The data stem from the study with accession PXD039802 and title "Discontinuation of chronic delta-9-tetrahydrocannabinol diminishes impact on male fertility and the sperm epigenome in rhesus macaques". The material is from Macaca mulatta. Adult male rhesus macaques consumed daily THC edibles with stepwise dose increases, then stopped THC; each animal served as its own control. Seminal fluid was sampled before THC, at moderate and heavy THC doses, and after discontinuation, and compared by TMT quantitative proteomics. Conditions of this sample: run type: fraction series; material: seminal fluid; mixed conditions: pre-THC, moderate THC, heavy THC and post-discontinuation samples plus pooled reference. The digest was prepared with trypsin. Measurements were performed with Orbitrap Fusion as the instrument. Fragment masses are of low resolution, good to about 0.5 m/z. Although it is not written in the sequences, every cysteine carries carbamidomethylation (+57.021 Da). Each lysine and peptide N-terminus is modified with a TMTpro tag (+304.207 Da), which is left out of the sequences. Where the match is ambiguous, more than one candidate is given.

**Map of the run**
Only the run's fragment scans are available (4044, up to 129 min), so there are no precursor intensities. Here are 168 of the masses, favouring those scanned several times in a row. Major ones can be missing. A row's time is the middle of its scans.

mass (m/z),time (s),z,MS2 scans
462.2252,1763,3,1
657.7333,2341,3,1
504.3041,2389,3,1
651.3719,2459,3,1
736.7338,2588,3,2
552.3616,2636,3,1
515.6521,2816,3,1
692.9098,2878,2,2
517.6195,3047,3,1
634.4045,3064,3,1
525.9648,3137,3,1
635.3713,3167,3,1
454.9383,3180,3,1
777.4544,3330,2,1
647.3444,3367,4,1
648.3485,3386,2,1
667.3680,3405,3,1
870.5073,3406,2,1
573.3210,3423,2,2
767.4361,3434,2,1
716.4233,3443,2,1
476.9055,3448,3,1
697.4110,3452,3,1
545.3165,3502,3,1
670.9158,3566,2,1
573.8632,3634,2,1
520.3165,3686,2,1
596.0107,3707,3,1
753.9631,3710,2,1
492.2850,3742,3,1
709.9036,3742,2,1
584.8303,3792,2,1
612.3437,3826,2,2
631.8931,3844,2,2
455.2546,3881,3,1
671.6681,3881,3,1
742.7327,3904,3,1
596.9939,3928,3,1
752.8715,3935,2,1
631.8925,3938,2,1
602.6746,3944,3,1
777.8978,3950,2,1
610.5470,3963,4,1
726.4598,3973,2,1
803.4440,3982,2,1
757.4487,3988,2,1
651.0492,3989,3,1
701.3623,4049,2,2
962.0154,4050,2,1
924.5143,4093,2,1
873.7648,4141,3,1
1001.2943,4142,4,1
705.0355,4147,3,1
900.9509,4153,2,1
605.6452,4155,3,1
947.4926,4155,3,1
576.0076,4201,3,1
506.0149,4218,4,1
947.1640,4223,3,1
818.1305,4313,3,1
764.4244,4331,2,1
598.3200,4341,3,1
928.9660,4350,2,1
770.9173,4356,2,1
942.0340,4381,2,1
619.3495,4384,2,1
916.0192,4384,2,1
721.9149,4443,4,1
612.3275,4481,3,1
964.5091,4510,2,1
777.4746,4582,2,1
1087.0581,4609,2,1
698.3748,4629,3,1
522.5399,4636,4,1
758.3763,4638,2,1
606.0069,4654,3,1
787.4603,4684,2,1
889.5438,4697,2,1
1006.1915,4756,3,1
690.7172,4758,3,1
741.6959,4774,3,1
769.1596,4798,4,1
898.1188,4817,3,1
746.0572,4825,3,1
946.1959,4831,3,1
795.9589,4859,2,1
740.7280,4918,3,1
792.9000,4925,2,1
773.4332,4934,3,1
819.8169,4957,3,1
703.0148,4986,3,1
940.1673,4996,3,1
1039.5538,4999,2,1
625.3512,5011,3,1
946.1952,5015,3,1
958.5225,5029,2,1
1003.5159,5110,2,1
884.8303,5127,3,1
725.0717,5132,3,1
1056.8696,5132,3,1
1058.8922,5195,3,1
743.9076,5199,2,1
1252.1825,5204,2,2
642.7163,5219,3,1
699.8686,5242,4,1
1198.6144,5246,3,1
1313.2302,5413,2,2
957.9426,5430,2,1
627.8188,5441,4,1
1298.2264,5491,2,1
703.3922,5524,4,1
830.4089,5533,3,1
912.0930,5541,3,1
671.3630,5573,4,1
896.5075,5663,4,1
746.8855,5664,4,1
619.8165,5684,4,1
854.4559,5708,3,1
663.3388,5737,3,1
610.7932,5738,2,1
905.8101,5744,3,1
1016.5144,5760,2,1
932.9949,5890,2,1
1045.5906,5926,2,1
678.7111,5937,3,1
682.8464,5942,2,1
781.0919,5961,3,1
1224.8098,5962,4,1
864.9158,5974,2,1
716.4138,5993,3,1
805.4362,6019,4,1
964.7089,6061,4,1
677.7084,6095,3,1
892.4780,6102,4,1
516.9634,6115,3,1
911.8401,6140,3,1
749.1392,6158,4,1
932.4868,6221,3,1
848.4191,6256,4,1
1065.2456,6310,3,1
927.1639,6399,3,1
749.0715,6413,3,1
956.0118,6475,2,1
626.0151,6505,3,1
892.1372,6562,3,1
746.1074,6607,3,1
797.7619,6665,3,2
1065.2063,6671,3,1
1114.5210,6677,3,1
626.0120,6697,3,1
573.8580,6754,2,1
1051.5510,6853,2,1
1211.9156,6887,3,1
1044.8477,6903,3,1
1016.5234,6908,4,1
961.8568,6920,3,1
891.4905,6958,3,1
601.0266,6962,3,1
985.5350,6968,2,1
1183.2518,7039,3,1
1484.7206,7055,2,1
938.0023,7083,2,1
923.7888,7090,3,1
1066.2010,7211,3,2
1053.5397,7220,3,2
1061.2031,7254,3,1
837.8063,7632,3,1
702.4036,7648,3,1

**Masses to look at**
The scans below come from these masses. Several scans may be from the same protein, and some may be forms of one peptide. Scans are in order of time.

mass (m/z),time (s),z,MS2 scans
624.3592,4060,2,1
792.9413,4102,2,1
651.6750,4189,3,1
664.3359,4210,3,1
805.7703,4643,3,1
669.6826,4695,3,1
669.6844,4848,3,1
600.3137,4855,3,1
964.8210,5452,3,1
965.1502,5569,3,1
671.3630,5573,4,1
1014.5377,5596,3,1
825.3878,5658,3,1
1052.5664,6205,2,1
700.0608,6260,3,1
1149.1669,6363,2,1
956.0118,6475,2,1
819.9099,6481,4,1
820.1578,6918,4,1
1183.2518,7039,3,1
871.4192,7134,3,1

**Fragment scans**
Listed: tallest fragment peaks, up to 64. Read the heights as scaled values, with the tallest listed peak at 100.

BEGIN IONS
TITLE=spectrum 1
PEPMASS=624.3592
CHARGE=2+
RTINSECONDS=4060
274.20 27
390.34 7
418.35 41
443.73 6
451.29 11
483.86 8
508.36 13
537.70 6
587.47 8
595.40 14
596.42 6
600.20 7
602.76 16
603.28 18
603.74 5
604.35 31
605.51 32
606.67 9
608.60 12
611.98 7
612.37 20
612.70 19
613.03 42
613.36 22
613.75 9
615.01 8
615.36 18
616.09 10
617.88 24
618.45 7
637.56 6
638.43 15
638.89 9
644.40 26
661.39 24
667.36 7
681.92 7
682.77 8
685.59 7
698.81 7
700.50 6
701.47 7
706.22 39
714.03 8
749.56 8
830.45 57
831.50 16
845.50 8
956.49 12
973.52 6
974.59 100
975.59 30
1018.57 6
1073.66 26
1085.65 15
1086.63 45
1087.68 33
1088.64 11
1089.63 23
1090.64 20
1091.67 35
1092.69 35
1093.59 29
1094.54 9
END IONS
Peak assignments:
y2 +VR: 274.20
y6: 644.40
y7 +W: 830.45
b1 +L: 418.35
b2 +W: 604.35
b3 +G: 661.39
b5 +PS: 845.50
b6 +E: 974.59
b7 +V: 1073.66
b6-H2O: 956.49
a1: 390.34
parent-H2O++: 615.36
y7 M+1: 831.50
b6 M+1: 975.59
Peptide candidates:
- LWGPSEVR - 0.99

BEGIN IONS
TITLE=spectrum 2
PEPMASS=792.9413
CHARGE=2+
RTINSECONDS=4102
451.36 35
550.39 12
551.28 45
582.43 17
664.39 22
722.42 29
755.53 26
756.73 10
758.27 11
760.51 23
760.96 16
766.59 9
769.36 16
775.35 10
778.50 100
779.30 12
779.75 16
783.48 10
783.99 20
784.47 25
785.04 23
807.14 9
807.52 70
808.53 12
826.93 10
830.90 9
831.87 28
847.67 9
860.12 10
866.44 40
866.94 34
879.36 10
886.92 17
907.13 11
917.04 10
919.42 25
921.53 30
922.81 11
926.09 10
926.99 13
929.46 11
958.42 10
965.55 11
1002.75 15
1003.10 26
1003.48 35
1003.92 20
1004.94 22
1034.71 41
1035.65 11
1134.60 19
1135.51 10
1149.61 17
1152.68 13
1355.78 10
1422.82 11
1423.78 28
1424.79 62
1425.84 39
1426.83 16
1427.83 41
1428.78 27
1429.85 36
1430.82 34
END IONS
Peak assignments:
y1 +K: 451.36
y2 +M: 582.43
y4 +PQ: 807.52
y5 +N: 921.53
y6 +L: 1034.71
y7 +D: 1149.61
b2 +MD: 551.28
b3 +L: 664.39
b4 +N: 778.50
b6 +PQ: 1003.48
b7 +M: 1134.60
b4-H2O: 760.51
parent-H2O++: 783.99
b4 M+1: 779.30
y4 M+1: 808.53
y6 M+1: 1035.65
b7 M+1: 1135.51
Peptide candidates:
- MDLNPQMK - 0.99

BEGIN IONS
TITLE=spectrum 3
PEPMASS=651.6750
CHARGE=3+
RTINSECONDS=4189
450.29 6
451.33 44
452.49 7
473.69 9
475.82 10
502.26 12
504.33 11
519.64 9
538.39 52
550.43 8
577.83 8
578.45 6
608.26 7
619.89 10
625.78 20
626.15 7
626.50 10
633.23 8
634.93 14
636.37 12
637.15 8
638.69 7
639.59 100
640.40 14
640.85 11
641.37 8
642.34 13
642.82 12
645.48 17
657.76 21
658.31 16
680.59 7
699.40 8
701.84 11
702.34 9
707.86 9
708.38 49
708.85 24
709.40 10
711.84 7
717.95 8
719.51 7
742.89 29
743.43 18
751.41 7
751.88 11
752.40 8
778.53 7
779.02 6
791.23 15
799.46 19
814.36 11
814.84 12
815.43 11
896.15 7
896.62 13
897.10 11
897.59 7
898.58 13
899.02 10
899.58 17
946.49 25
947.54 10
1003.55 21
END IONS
Peak assignments:
y1 +K: 451.33
y2 +S: 538.39
y3 +T: 639.59
y6++ +PDV: 475.82
y7++ +G: 504.33
y8++ +F: 577.83
b4: 636.37
b5 +Y: 799.46
b6 +F: 946.49
b6++: 473.69
b7 +G: 1003.55
b7++: 502.26
b11++: 708.38
b12++ +S: 751.88
b11-H2O++: 699.40
y1 M+1: 452.49
y3 M+1: 640.40
b6 M+1: 947.54
Peptide candidates:
- GGGCYFGPDVTSK - 0.99

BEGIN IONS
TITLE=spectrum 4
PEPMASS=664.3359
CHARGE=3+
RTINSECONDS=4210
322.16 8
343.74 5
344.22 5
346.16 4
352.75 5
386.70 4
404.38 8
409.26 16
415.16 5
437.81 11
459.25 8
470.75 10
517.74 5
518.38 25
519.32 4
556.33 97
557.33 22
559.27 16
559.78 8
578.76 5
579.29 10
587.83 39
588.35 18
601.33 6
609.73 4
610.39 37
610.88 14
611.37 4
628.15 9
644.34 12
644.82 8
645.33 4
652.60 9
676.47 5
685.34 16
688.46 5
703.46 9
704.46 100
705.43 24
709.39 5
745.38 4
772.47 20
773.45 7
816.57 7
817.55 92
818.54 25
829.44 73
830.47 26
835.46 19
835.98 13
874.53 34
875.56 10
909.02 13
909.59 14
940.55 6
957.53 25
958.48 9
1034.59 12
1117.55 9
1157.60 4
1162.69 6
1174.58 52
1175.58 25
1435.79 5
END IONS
Peak assignments:
y2 +FR: 322.16
y3 +H: 459.25
y4 +P: 556.33
y5 +E: 685.34
y6 +S: 772.47
y6++: 386.70
y7 +G: 829.44
y7++: 415.16
y8 +Q: 957.53
y9 +C: 1117.55
y9++: 559.27
y10 +G: 1174.58
y10++: 587.83
y11++ +I: 644.34
b1 +V: 404.38
b2 +N: 518.38
b3 +W: 704.46
b3++: 352.75
b4 +I: 817.55
b4++: 409.26
b5 +G: 874.53
b5++: 437.81
b6 +C: 1034.59
b7 +Q: 1162.69
b8++ +G: 610.39
b10 +SE: 1435.79
b12++ +PH: 835.46
b13++ +F: 909.02
y8-NH3: 940.55
y10-NH3: 1157.60
y10-H2O++: 578.76
b8-H2O++: 601.33
b10-H2O++: 709.39
a3: 676.47
b2 M+1: 519.32
y4 M+1: 557.33
b3 M+1: 705.43
y6 M+1: 773.45
b4 M+1: 818.54
y7 M+1: 830.47
b5 M+1: 875.56
y8 M+1: 958.48
y10 M+1: 1175.58
Peptide candidates:
- VNWIGCQGSEPHFR - 0.99

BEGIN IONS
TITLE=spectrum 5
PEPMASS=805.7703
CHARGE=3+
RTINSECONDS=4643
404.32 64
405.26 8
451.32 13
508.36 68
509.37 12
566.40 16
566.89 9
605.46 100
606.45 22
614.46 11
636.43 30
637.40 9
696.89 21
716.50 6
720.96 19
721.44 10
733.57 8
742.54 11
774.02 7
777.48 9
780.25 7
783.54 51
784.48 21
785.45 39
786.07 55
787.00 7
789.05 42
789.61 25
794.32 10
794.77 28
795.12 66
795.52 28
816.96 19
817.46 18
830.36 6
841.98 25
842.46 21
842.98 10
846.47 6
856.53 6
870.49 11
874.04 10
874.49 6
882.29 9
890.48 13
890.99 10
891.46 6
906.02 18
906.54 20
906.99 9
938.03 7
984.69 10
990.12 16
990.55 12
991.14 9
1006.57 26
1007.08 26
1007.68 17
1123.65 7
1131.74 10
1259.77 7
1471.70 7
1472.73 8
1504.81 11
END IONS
Peak assignments: none
Peptide candidates: no peptide assigned

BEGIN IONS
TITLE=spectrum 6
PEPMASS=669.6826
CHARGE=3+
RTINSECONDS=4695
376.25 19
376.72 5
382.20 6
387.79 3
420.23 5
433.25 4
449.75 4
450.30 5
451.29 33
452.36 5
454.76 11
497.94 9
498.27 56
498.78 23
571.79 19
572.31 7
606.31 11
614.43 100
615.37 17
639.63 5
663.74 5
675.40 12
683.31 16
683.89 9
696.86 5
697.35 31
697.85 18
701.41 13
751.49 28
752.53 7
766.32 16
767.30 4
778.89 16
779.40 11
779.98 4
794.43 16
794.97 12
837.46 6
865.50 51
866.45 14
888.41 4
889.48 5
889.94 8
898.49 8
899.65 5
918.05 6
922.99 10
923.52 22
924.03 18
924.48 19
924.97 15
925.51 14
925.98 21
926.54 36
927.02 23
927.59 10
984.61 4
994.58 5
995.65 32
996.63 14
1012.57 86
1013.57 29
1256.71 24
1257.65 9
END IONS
Peak assignments:
y1 +K: 451.29
y2 +Y: 614.43
y3 +H: 751.49
y4 +F: 898.49
y4++: 449.75
y5 +P: 995.65
y5++: 498.27
y6++ +F: 571.79
y8++ +CV: 701.41
y10++ +GE: 794.43
b1 +D: 420.23
b3 +GE: 606.31
b5 +CV: 865.50
b6 +F: 1012.57
b8 +PF: 1256.71
b9++ +H: 697.35
b10++ +Y: 778.89
b6-H2O: 994.58
b6-H2O++: 497.94
b4 or y9++: 766.32
parent-H2O+++: 663.74
y1 M+1: 452.36
y2 M+1: 615.37
y3 M+1: 752.53
b5 M+1: 866.45
y4 M+1: 899.65
y5 M+1: 996.63
b6 M+1: 1013.57
b8 M+1: 1257.65
Peptide candidates:
- DGECVFPFHYK - 0.99

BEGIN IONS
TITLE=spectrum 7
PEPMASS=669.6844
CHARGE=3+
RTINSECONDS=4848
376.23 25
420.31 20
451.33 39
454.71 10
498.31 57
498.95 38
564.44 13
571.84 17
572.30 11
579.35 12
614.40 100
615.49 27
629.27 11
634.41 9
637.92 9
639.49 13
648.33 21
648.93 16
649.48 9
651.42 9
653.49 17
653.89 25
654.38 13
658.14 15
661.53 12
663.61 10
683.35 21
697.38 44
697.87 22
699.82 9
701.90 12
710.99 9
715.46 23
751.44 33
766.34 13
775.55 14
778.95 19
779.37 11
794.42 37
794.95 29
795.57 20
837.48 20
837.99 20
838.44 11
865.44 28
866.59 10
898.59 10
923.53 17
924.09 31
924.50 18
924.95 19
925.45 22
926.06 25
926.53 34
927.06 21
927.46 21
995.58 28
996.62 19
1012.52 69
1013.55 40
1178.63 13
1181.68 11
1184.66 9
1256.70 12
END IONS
The same precursor as scan 6, but 3 min later. Shared peaks include scan 6's y1, y2, y3, y4, y5, y5++, y6++ and y10++.
Peak assignments:
y1 +K: 451.33
y2 +Y: 614.40
y3 +H: 751.44
y4 +F: 898.59
y5 +P: 995.58
y5++: 498.31
y6++ +F: 571.84
y10++: 794.42
b1 +D: 420.31
b4 +GEC: 766.34
b5 +V: 865.44
b6 +F: 1012.52
b8 +PF: 1256.70
b8++: 629.27
b9++ +H: 697.38
b10++ +Y: 778.95
y2 M+1: 615.49
b5 M+1: 866.59
y5 M+1: 996.62
b6 M+1: 1013.55
Peptide candidates:
- DGECVFPFHYK - 0.99

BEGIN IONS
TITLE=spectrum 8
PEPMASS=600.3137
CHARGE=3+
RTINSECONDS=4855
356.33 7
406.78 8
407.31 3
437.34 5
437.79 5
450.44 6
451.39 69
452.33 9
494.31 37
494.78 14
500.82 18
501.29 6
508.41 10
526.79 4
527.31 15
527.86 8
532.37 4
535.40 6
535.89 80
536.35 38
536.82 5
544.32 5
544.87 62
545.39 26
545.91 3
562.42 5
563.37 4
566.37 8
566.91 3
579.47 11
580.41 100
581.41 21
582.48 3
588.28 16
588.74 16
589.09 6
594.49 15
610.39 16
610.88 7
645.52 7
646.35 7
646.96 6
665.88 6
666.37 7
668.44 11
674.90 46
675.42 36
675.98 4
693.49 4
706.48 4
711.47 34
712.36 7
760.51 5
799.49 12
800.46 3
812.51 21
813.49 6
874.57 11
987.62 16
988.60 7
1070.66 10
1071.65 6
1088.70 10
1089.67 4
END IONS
Peak assignments:
y1 +K: 451.39
y2 +E: 580.41
y4 +M[+15.9949]M[+15.9949]: 874.57
y4++: 437.79
y5 +L: 987.62
y5++: 494.31
y6 +T: 1088.70
y6++: 544.87
b3 +YQD: 711.47
b4 +T: 812.51
b4++: 406.78
b7++ +LM[+15.9949]M[+15.9949]: 610.39
b8++ +E: 674.90
y2-H2O: 562.42
y6-H2O: 1070.66
y6-H2O++: 535.89
b2-NH3: 579.47
b3-H2O: 693.49
b6-H2O++: 527.86
parent-H2O+++: 594.49
y1 M+1: 452.33
y2 M+1: 581.41
b3 M+1: 712.36
b4 M+1: 813.49
y5 M+1: 988.60
y6 M+1: 1089.67
Peptide candidates:
- YQDTLM[+15.9949]M[+15.9949]EK - 0.99

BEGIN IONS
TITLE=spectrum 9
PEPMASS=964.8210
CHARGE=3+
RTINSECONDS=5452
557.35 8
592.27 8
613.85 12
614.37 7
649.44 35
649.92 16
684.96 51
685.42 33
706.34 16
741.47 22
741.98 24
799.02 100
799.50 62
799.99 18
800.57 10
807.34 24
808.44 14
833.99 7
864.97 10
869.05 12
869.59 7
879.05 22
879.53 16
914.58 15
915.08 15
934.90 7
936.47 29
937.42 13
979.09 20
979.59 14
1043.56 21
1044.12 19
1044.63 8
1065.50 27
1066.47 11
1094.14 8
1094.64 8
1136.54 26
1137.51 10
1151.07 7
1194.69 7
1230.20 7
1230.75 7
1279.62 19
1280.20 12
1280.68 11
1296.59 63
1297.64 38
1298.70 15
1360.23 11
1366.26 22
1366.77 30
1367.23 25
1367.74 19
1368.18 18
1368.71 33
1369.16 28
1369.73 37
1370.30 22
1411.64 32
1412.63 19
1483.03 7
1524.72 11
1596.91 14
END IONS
Peak assignments:
y5: 592.27
y7 +TN: 807.34
y8 +E: 936.47
y9 +E: 1065.50
y10 +A: 1136.54
y11 +C: 1296.59
y12 +D: 1411.64
y13 +L: 1524.72
y15++ +AA: 833.99
b7++: 557.35
b8++ +L: 613.85
b10 +AA: 1368.71
b10++: 684.96
b11++ +L: 741.47
b12 +D: 1596.91
b13++ +C: 879.05
b14++ +A: 914.58
b15++ +E: 979.09
b16++ +E: 1043.56
b17++ +T: 1094.14
b18++ +N: 1151.07
b19++ +S: 1194.69
b20++ +A: 1230.20
b5-NH3: 869.59
y6 or y12++: 706.34
y7 M+1: 808.44
y8 M+1: 937.42
y9 M+1: 1066.47
y10 M+1: 1137.51
y11 M+1: 1297.64
y12 M+1: 1412.63
Peptide candidates:
- AWRPALNLAALDCAEETNSAVCR - 0.99

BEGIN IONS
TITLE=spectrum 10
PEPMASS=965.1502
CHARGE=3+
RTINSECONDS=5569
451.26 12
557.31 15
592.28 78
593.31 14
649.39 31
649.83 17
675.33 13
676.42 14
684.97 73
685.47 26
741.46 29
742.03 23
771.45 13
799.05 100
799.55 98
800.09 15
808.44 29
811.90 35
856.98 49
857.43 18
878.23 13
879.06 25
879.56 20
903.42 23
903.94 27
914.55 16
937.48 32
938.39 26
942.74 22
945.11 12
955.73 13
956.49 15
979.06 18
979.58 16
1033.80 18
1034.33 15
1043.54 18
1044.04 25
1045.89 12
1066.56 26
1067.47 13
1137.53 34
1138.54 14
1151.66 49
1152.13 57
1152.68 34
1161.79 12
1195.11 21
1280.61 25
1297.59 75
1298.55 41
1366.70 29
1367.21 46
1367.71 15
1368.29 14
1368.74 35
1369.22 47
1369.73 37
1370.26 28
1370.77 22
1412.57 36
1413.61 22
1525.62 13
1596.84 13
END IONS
Against scan 9, this peptide measures about 0.99 Da heavier. Recurring here: scan 9's b10++, b11++, b13++, b14++, b15++, b16++, b19++ and y5.
Peak assignments:
y5: 592.28
y7 +TN[+0.9840]: 808.44
y8 +E: 937.48
y9 +E: 1066.56
y10 +A: 1137.53
y11 +C: 1297.59
y11++: 649.39
y12 +D: 1412.57
y13 +L: 1525.62
b7++: 557.31
b10 +LAA: 1368.74
b10++: 684.97
b11++ +L: 741.46
b13++ +DC: 879.06
b14++ +A: 914.55
b15++ +E: 979.06
b16++ +E: 1044.04
b18++ +TN[+0.9840]: 1151.66
b19++ +S: 1195.11
y14++ or b12++: 799.05
y14 or b12: 1596.84
y5 M+1: 593.31
y9 M+1: 1067.47
y10 M+1: 1138.54
y11 M+1: 1298.55
y12 M+1: 1413.61
Peptide candidates:
- AWRPALNLAALDCAEETN[+0.9840]SAVCR - 0.98

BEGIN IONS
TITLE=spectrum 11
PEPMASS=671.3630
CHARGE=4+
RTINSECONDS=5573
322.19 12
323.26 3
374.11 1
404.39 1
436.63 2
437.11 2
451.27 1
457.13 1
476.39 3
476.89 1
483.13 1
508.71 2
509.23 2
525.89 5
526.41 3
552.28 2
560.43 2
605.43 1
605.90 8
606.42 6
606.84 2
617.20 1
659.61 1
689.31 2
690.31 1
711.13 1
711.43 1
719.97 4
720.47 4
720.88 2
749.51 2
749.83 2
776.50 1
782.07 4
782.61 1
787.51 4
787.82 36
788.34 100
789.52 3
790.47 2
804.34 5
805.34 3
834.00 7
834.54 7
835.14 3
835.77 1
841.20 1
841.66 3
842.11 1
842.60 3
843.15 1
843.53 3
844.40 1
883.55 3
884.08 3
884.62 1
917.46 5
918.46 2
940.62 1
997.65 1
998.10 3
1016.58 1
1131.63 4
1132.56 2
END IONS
Peak assignments:
y2 +FR: 322.19
y3 +D: 437.11
y5 +HD: 689.31
y6 +D: 804.34
y7 +I: 917.46
y8++ +V: 508.71
y9 +D: 1131.63
b3++ +KTI: 476.39
b4++ +V: 525.89
b5++ +C: 605.90
b7++ +PM: 719.97
b9++ +ID: 834.00
b10++ +V: 883.55
b15+++: 787.82
y5 M+1: 690.31
y6 M+1: 805.34
y7 M+1: 918.46
y9 M+1: 1132.56
Peptide candidates:
- KTIVCPMIDVIDHDDFR - 0.99

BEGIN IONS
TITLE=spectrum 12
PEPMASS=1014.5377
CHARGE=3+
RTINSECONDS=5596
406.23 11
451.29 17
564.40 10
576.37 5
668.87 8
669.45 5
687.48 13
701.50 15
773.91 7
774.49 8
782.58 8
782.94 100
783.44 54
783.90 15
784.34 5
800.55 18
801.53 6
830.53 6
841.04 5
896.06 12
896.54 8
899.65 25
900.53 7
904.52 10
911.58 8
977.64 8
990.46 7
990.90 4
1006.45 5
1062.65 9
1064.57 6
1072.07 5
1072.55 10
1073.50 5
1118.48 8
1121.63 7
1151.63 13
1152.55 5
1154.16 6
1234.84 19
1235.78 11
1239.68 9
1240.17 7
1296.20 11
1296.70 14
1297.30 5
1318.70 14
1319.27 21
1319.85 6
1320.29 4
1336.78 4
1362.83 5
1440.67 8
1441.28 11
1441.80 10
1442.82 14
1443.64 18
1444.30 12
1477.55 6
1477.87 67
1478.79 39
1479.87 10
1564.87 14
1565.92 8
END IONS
Peak assignments:
y1 +K: 451.29
y2 +L: 564.40
y3 +H: 701.50
y4 +E: 830.53
y5 +F: 977.64
y6 +S: 1064.57
y7 +S: 1151.63
y7++: 576.37
y9 +GQ: 1336.78
y9++: 668.87
y11 +PM: 1564.87
y11++: 782.94
y13++ +QD: 904.52
y15++ +GD: 990.46
y16++ +Y: 1072.07
y17++ +V: 1121.63
b1 +T: 406.23
b4 +PAL: 687.48
b5 +I: 800.55
b6 +V: 899.65
b7 +Y: 1062.65
b10 +GDQ: 1362.83
b11 +D: 1477.87
b20++: 1239.68
b21++ +L: 1296.20
y11-H2O++: 773.91
b4-H2O: 669.45
b5-H2O: 782.58
y19++ or b9: 1234.84
y21++ or y9-H2O: 1318.70
b5 M+1: 801.53
b6 M+1: 900.53
y7 M+1: 1152.55
b11 M+1: 1478.79
y11 M+1: 1565.92
Peptide candidates:
- TPALIVYGDQDPMGQSSFEHLK - 0.99

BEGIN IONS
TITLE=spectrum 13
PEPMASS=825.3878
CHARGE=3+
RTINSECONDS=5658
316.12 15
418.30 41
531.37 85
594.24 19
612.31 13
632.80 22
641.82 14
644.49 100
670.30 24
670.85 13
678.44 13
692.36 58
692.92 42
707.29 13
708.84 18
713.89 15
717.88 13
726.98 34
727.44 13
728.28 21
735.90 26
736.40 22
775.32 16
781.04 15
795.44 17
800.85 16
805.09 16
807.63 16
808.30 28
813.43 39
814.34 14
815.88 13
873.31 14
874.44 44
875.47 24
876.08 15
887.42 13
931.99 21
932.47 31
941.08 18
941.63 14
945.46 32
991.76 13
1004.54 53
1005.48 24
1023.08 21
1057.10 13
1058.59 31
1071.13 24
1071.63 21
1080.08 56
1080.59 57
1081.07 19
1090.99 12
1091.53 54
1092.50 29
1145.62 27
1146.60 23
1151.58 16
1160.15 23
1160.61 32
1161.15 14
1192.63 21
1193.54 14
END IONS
Peak assignments:
y2 +CH: 316.12
y4 +YD: 594.24
y5 +L: 707.29
y6 +T: 808.30
y8 +PV: 1004.54
y9 +S: 1091.53
y10 +T: 1192.63
y12++ +SH: 708.84
y14++ +AI: 800.85
b2 +FC: 612.31
b4 +FD: 874.44
b5 +A: 945.46
b6 +I: 1058.59
b7 +S: 1145.62
b8++ +H: 641.82
b9++ +T: 692.36
b10++ +S: 735.90
b14++: 941.08
b16++ +YD: 1080.08
b17++ +C: 1160.15
b10-H2O++: 726.98
b16-H2O++: 1071.13
y16++ or b14-H2O++: 931.99
b4 M+1: 875.47
y8 M+1: 1005.48
y9 M+1: 1092.50
b7 M+1: 1146.60
y10 M+1: 1193.54
Peptide candidates:
- FCFDAISHTSPVTLYDCH - 0.99

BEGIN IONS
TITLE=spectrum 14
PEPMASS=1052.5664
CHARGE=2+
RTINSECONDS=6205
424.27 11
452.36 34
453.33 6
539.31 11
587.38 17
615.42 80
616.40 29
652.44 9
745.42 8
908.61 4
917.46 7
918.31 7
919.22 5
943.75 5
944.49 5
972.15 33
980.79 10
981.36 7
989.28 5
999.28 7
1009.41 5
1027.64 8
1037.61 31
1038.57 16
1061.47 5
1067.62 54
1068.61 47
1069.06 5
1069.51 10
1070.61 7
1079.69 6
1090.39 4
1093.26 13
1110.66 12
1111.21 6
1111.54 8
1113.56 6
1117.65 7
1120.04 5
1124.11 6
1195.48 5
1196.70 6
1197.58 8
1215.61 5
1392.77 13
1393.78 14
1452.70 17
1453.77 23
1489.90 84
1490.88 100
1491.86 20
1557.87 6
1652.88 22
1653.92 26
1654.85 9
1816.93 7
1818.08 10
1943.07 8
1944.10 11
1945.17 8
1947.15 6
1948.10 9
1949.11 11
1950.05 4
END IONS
Peak assignments:
y10: 1067.62
y11 +E: 1196.70
y13 +PV: 1392.77
y14 +P: 1489.90
y14++: 745.42
y15 +Y: 1652.88
b1 +F: 452.36
b2 +Y: 615.42
b5 +PPV: 908.61
b6 +E: 1037.61
b14: 1816.93
b7-NH3: 1117.65
a1: 424.27
a2: 587.38
b1 M+1: 453.33
b2 M+1: 616.40
b6 M+1: 1038.57
y13 M+1: 1393.78
y15 M+1: 1653.92
Peptide candidates:
- FYPPVEPPAAAWGEIR - 0.90

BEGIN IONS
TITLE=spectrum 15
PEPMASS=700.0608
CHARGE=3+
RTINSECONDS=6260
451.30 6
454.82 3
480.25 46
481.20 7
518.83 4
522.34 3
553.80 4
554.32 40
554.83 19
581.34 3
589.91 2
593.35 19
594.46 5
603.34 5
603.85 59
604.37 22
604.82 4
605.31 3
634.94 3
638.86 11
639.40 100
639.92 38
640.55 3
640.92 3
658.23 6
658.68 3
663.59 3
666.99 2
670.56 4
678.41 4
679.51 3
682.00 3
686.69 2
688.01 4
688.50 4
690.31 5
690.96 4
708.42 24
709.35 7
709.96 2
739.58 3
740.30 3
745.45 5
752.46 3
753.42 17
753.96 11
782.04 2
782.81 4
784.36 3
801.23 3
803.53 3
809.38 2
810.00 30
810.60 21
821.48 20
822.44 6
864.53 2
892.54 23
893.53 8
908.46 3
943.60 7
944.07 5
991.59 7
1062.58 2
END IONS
Peak assignments:
y5: 480.25
y6 +L: 593.35
y7 +D: 708.42
y8 +I: 821.48
y9 +A: 892.54
y10 +V: 991.59
y11 +A: 1062.58
b4: 688.50
b5 +G: 745.45
b6 +Y: 908.46
b8++ +QA: 554.32
b9++ +V: 603.85
b10++ +A: 639.40
b12++ +ID: 753.42
b13++ +L: 810.00
y5 M+1: 481.20
y6 M+1: 594.46
y7 M+1: 709.35
y8 M+1: 822.44
y9 M+1: 893.53
Peptide candidates:
- LAQAGYQAVAIDLPGLGH - 0.99

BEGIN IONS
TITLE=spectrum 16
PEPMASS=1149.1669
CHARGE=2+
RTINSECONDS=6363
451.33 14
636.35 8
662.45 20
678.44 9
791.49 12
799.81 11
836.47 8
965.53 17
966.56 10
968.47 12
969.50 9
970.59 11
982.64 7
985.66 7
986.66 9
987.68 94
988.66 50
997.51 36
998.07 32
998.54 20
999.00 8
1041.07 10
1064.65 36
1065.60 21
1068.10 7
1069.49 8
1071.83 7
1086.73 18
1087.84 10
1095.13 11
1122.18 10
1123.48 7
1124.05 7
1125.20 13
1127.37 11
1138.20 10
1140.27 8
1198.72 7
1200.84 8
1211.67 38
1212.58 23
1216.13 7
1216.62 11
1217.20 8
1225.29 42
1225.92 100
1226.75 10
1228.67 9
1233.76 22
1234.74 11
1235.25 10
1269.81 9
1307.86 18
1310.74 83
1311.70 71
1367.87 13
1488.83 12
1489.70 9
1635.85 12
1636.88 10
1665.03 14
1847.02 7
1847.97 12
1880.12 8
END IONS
Peak assignments:
y1 +K: 451.33
y3 +NI: 678.44
y4 +L: 791.49
y6 +PV: 987.68
y7 +V: 1086.73
y8 +F: 1233.76
b3 +TTE: 636.35
b5 +AE: 836.47
b6 +E: 965.53
b7 +V: 1064.65
b8 +F: 1211.67
b9 +V: 1310.74
b14: 1847.02
y6-NH3: 970.59
b11-H2O: 1488.83
parent-H2O++: 1140.27
b6 M+1: 966.56
y6 M+1: 988.66
b7 M+1: 1065.60
y7 M+1: 1087.84
b8 M+1: 1212.58
y8 M+1: 1234.74
b9 M+1: 1311.70
b11-H2O M+1: 1489.70
Peptide candidates:
- TTEAEEVFVPVLNIK - 0.99

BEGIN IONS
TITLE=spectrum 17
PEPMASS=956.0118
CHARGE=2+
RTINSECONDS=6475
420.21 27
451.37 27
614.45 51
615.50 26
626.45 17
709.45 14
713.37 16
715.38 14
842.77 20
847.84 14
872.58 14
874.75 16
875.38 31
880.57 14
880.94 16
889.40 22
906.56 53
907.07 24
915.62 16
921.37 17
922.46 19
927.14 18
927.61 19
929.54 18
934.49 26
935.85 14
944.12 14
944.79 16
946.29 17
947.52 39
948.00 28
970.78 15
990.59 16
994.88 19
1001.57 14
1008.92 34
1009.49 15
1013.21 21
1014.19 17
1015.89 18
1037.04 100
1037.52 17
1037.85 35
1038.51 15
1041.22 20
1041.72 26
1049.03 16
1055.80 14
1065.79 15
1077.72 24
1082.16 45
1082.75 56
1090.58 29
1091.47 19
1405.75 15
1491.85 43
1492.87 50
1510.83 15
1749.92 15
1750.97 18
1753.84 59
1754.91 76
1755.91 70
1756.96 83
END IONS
Peak assignments:
y9: 1090.58
y13: 1491.85
b1 +D: 420.21
b6: 922.46
b11: 1510.83
y9 M+1: 1091.47
Peptide candidates:
- DSNSLTTNIMEILR - 0.90

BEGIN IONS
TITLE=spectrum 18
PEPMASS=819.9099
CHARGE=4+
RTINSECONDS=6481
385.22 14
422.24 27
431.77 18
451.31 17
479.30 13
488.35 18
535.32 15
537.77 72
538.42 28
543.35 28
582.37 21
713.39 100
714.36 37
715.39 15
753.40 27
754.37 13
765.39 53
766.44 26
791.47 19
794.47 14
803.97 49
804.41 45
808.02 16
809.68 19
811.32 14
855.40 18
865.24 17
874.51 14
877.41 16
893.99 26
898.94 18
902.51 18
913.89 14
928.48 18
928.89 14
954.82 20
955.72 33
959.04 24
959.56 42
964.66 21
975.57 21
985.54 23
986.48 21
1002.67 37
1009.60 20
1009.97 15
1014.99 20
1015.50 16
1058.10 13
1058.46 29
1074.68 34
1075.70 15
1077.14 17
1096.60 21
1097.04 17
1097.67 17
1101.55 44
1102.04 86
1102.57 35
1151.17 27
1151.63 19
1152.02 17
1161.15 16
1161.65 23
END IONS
Peak assignments:
y1 +K: 451.31
y2 +M: 582.37
y12++: 928.89
y14++ +GD: 1014.99
y15++ +Y: 1096.60
y16++ +E: 1161.15
b2 +MV: 535.32
b5++ +HNG: 422.24
b7++ +IE: 543.35
Peptide candidates:
- MVHNGIEYGDM[+15.9949]QLICEAYHLMK - 0.90

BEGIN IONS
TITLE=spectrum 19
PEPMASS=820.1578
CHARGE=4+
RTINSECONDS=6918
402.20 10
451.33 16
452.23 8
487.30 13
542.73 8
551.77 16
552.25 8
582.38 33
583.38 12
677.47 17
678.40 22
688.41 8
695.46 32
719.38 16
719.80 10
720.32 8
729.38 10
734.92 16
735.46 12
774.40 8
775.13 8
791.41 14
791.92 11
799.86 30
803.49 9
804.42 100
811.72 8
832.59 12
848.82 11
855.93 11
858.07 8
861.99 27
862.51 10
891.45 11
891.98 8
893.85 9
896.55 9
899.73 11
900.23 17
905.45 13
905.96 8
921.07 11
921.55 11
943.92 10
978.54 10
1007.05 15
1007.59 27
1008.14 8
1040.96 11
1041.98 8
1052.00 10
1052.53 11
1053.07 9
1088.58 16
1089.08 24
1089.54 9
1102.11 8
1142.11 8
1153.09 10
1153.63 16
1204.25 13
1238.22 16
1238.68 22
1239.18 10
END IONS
Peak assignments:
y1 +K: 451.33
y2 +M: 582.38
y3 +L: 695.46
y4 +H: 832.59
y9++: 734.92
y10++ +L: 791.41
y12++ +MQ: 921.07
y14++ +GD: 1007.05
y15++ +Y: 1088.58
y16++ +E: 1153.09
y18++ +GI: 1238.22
b1 +M[+15.9949]: 452.23
b3 +VH: 688.41
b4 +N[+0.9840]: 803.49
b4++: 402.20
b6++ +GI: 487.30
b7++ +E: 551.77
b10++ +YGD: 719.38
b12++ +MQ: 848.82
b13++ +L: 905.45
b17++: 1142.11
y3-H2O: 677.47
b13-H2O++: 896.55
y3-NH3 or y8++: 678.40
y13++ or y5-NH3: 978.54
y2 M+1: 583.38
Peptide candidates:
- M[+15.9949]VHN[+0.9840]GIEYGDMQLICEAYHLMK - 0.85

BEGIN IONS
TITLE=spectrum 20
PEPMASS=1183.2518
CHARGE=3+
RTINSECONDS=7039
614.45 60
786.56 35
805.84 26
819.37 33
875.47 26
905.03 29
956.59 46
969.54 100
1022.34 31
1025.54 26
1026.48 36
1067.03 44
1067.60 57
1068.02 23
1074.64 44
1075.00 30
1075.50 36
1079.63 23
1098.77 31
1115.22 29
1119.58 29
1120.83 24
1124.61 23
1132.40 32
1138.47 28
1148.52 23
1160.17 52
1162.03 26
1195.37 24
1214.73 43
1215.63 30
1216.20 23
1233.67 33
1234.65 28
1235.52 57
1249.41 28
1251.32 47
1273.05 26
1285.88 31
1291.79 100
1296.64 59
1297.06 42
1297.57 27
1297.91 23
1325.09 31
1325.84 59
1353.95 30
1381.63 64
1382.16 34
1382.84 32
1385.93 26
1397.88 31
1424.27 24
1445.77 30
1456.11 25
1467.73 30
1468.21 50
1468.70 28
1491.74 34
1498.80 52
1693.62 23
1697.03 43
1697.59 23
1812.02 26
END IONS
Peak assignments:
y2 +YK: 614.45
y4 +GD: 786.56
y6 +GI: 956.59
y7 +Y: 1119.58
y9 +YN[+0.9840]: 1397.88
y10 +T: 1498.80
y13 +AEL: 1812.02
b12++: 819.37
b16++: 1025.54
b20++: 1296.64
b21++ +G: 1325.09
b22++ +I: 1381.63
b24++ +GD: 1467.73
b18-H2O++: 1148.52
Peptide candidates:
- TMVGFGPEDDHFVAELTYN[+0.9840]YGIGDYK - 0.60

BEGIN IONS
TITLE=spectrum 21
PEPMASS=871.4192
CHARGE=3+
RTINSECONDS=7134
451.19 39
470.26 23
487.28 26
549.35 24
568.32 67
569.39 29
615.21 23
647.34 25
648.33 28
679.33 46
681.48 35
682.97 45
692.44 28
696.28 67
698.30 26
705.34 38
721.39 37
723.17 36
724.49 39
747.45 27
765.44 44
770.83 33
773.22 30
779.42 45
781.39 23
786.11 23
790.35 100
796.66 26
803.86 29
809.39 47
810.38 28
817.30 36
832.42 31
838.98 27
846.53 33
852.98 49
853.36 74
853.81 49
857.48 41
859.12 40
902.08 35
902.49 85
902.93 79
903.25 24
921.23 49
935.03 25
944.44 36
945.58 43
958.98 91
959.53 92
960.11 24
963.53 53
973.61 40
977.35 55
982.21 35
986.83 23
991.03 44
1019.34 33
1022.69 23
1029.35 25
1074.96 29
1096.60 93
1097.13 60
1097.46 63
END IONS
Peak assignments:
y4: 568.32
y5 +Q: 696.28
y6 +L: 809.39
b11++: 779.42
b12++ +F: 853.36
b13++ +V: 902.49
b14++ +L: 958.98
b16++ +QF: 1096.60
b9-H2O++: 648.33
a3: 679.33
y4 M+1: 569.39
y6 M+1: 810.38
Peptide candidates:
- ELCSATAEFEDFVLQFMDR - 0.60

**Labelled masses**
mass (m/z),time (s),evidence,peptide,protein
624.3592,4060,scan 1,LWGPSEVR,QSOX1
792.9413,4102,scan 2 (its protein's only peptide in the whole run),MDLNPQMK,ATP binding cassette subfamily A member 15 (F7DC57) (rests on one peptide)
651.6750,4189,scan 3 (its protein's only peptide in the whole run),GGGCYFGPDVTSK,PPEF1 (rests on one peptide)
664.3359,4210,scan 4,VNWIGCQGSEPHFR,QSOX1
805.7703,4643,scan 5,no label,-
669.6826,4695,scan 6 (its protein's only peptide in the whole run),DGECVFPFHYK,Binder of sperm protein homolog 1 (A0A5F8AV76) (rests on one peptide)
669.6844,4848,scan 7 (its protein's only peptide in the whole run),DGECVFPFHYK,Binder of sperm protein homolog 1 (A0A5F8AV76) (rests on one peptide)
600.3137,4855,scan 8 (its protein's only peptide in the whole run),YQDTLM[+15.9949]M[+15.9949]EK,CEP152 (rests on one peptide)
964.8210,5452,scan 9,AWRPALNLAALDCAEETNSAVCR,QSOX1
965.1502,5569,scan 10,AWRPALNLAALDCAEETN[+0.9840]SAVCR,QSOX1
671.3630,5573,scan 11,KTIVCPMIDVIDHDDFR,GALNT10
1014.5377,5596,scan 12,TPALIVYGDQDPMGQSSFEHLK,ABHD14B
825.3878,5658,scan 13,FCFDAISHTSPVTLYDCH,GALNT10
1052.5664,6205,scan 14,FYPPVEPPAAAWGEIR,GALNT10
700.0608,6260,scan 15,LAQAGYQAVAIDLPGLGH,ABHD14B
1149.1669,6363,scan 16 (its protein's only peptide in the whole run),TTEAEEVFVPVLNIK,PRUNE1 (rests on one peptide)
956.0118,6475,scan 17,DSNSLTTNIMEILR,FGA
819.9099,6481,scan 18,MVHNGIEYGDM[+15.9949]QLICEAYHLMK,PGD
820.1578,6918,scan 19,M[+15.9949]VHN[+0.9840]GIEYGDMQLICEAYHLMK,PGD
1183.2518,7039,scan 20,TMVGFGPEDDHFVAELTYN[+0.9840]YGIGDYK (uncertain),"GLOD4, if the peptide is right"
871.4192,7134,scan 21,ELCSATAEFEDFVLQFMDR (uncertain),"PSME4, if the peptide is right"

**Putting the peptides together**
- Scans 1, 4, 9 and 10: 3 peptides of Sulfhydryl oxidase (QSOX1, H9YYW9). These scans cover residues 89-111, 388-401 and 662-669 of its 747 residues.
- Scans 11, 13 and 14: 3 peptides of Polypeptide N-acetylgalactosaminyltransferase (GALNT10, F7BKN0). These scans cover residues 259-275, 449-464 and 522-539 of its 603 residues.
- Scans 12 and 15: 2 peptides of Putative protein-lysine deacylase ABHD14B (ABHD14B, A0A5F7ZH65). These scans cover residues 122-139 and 217-238 of its 275 residues.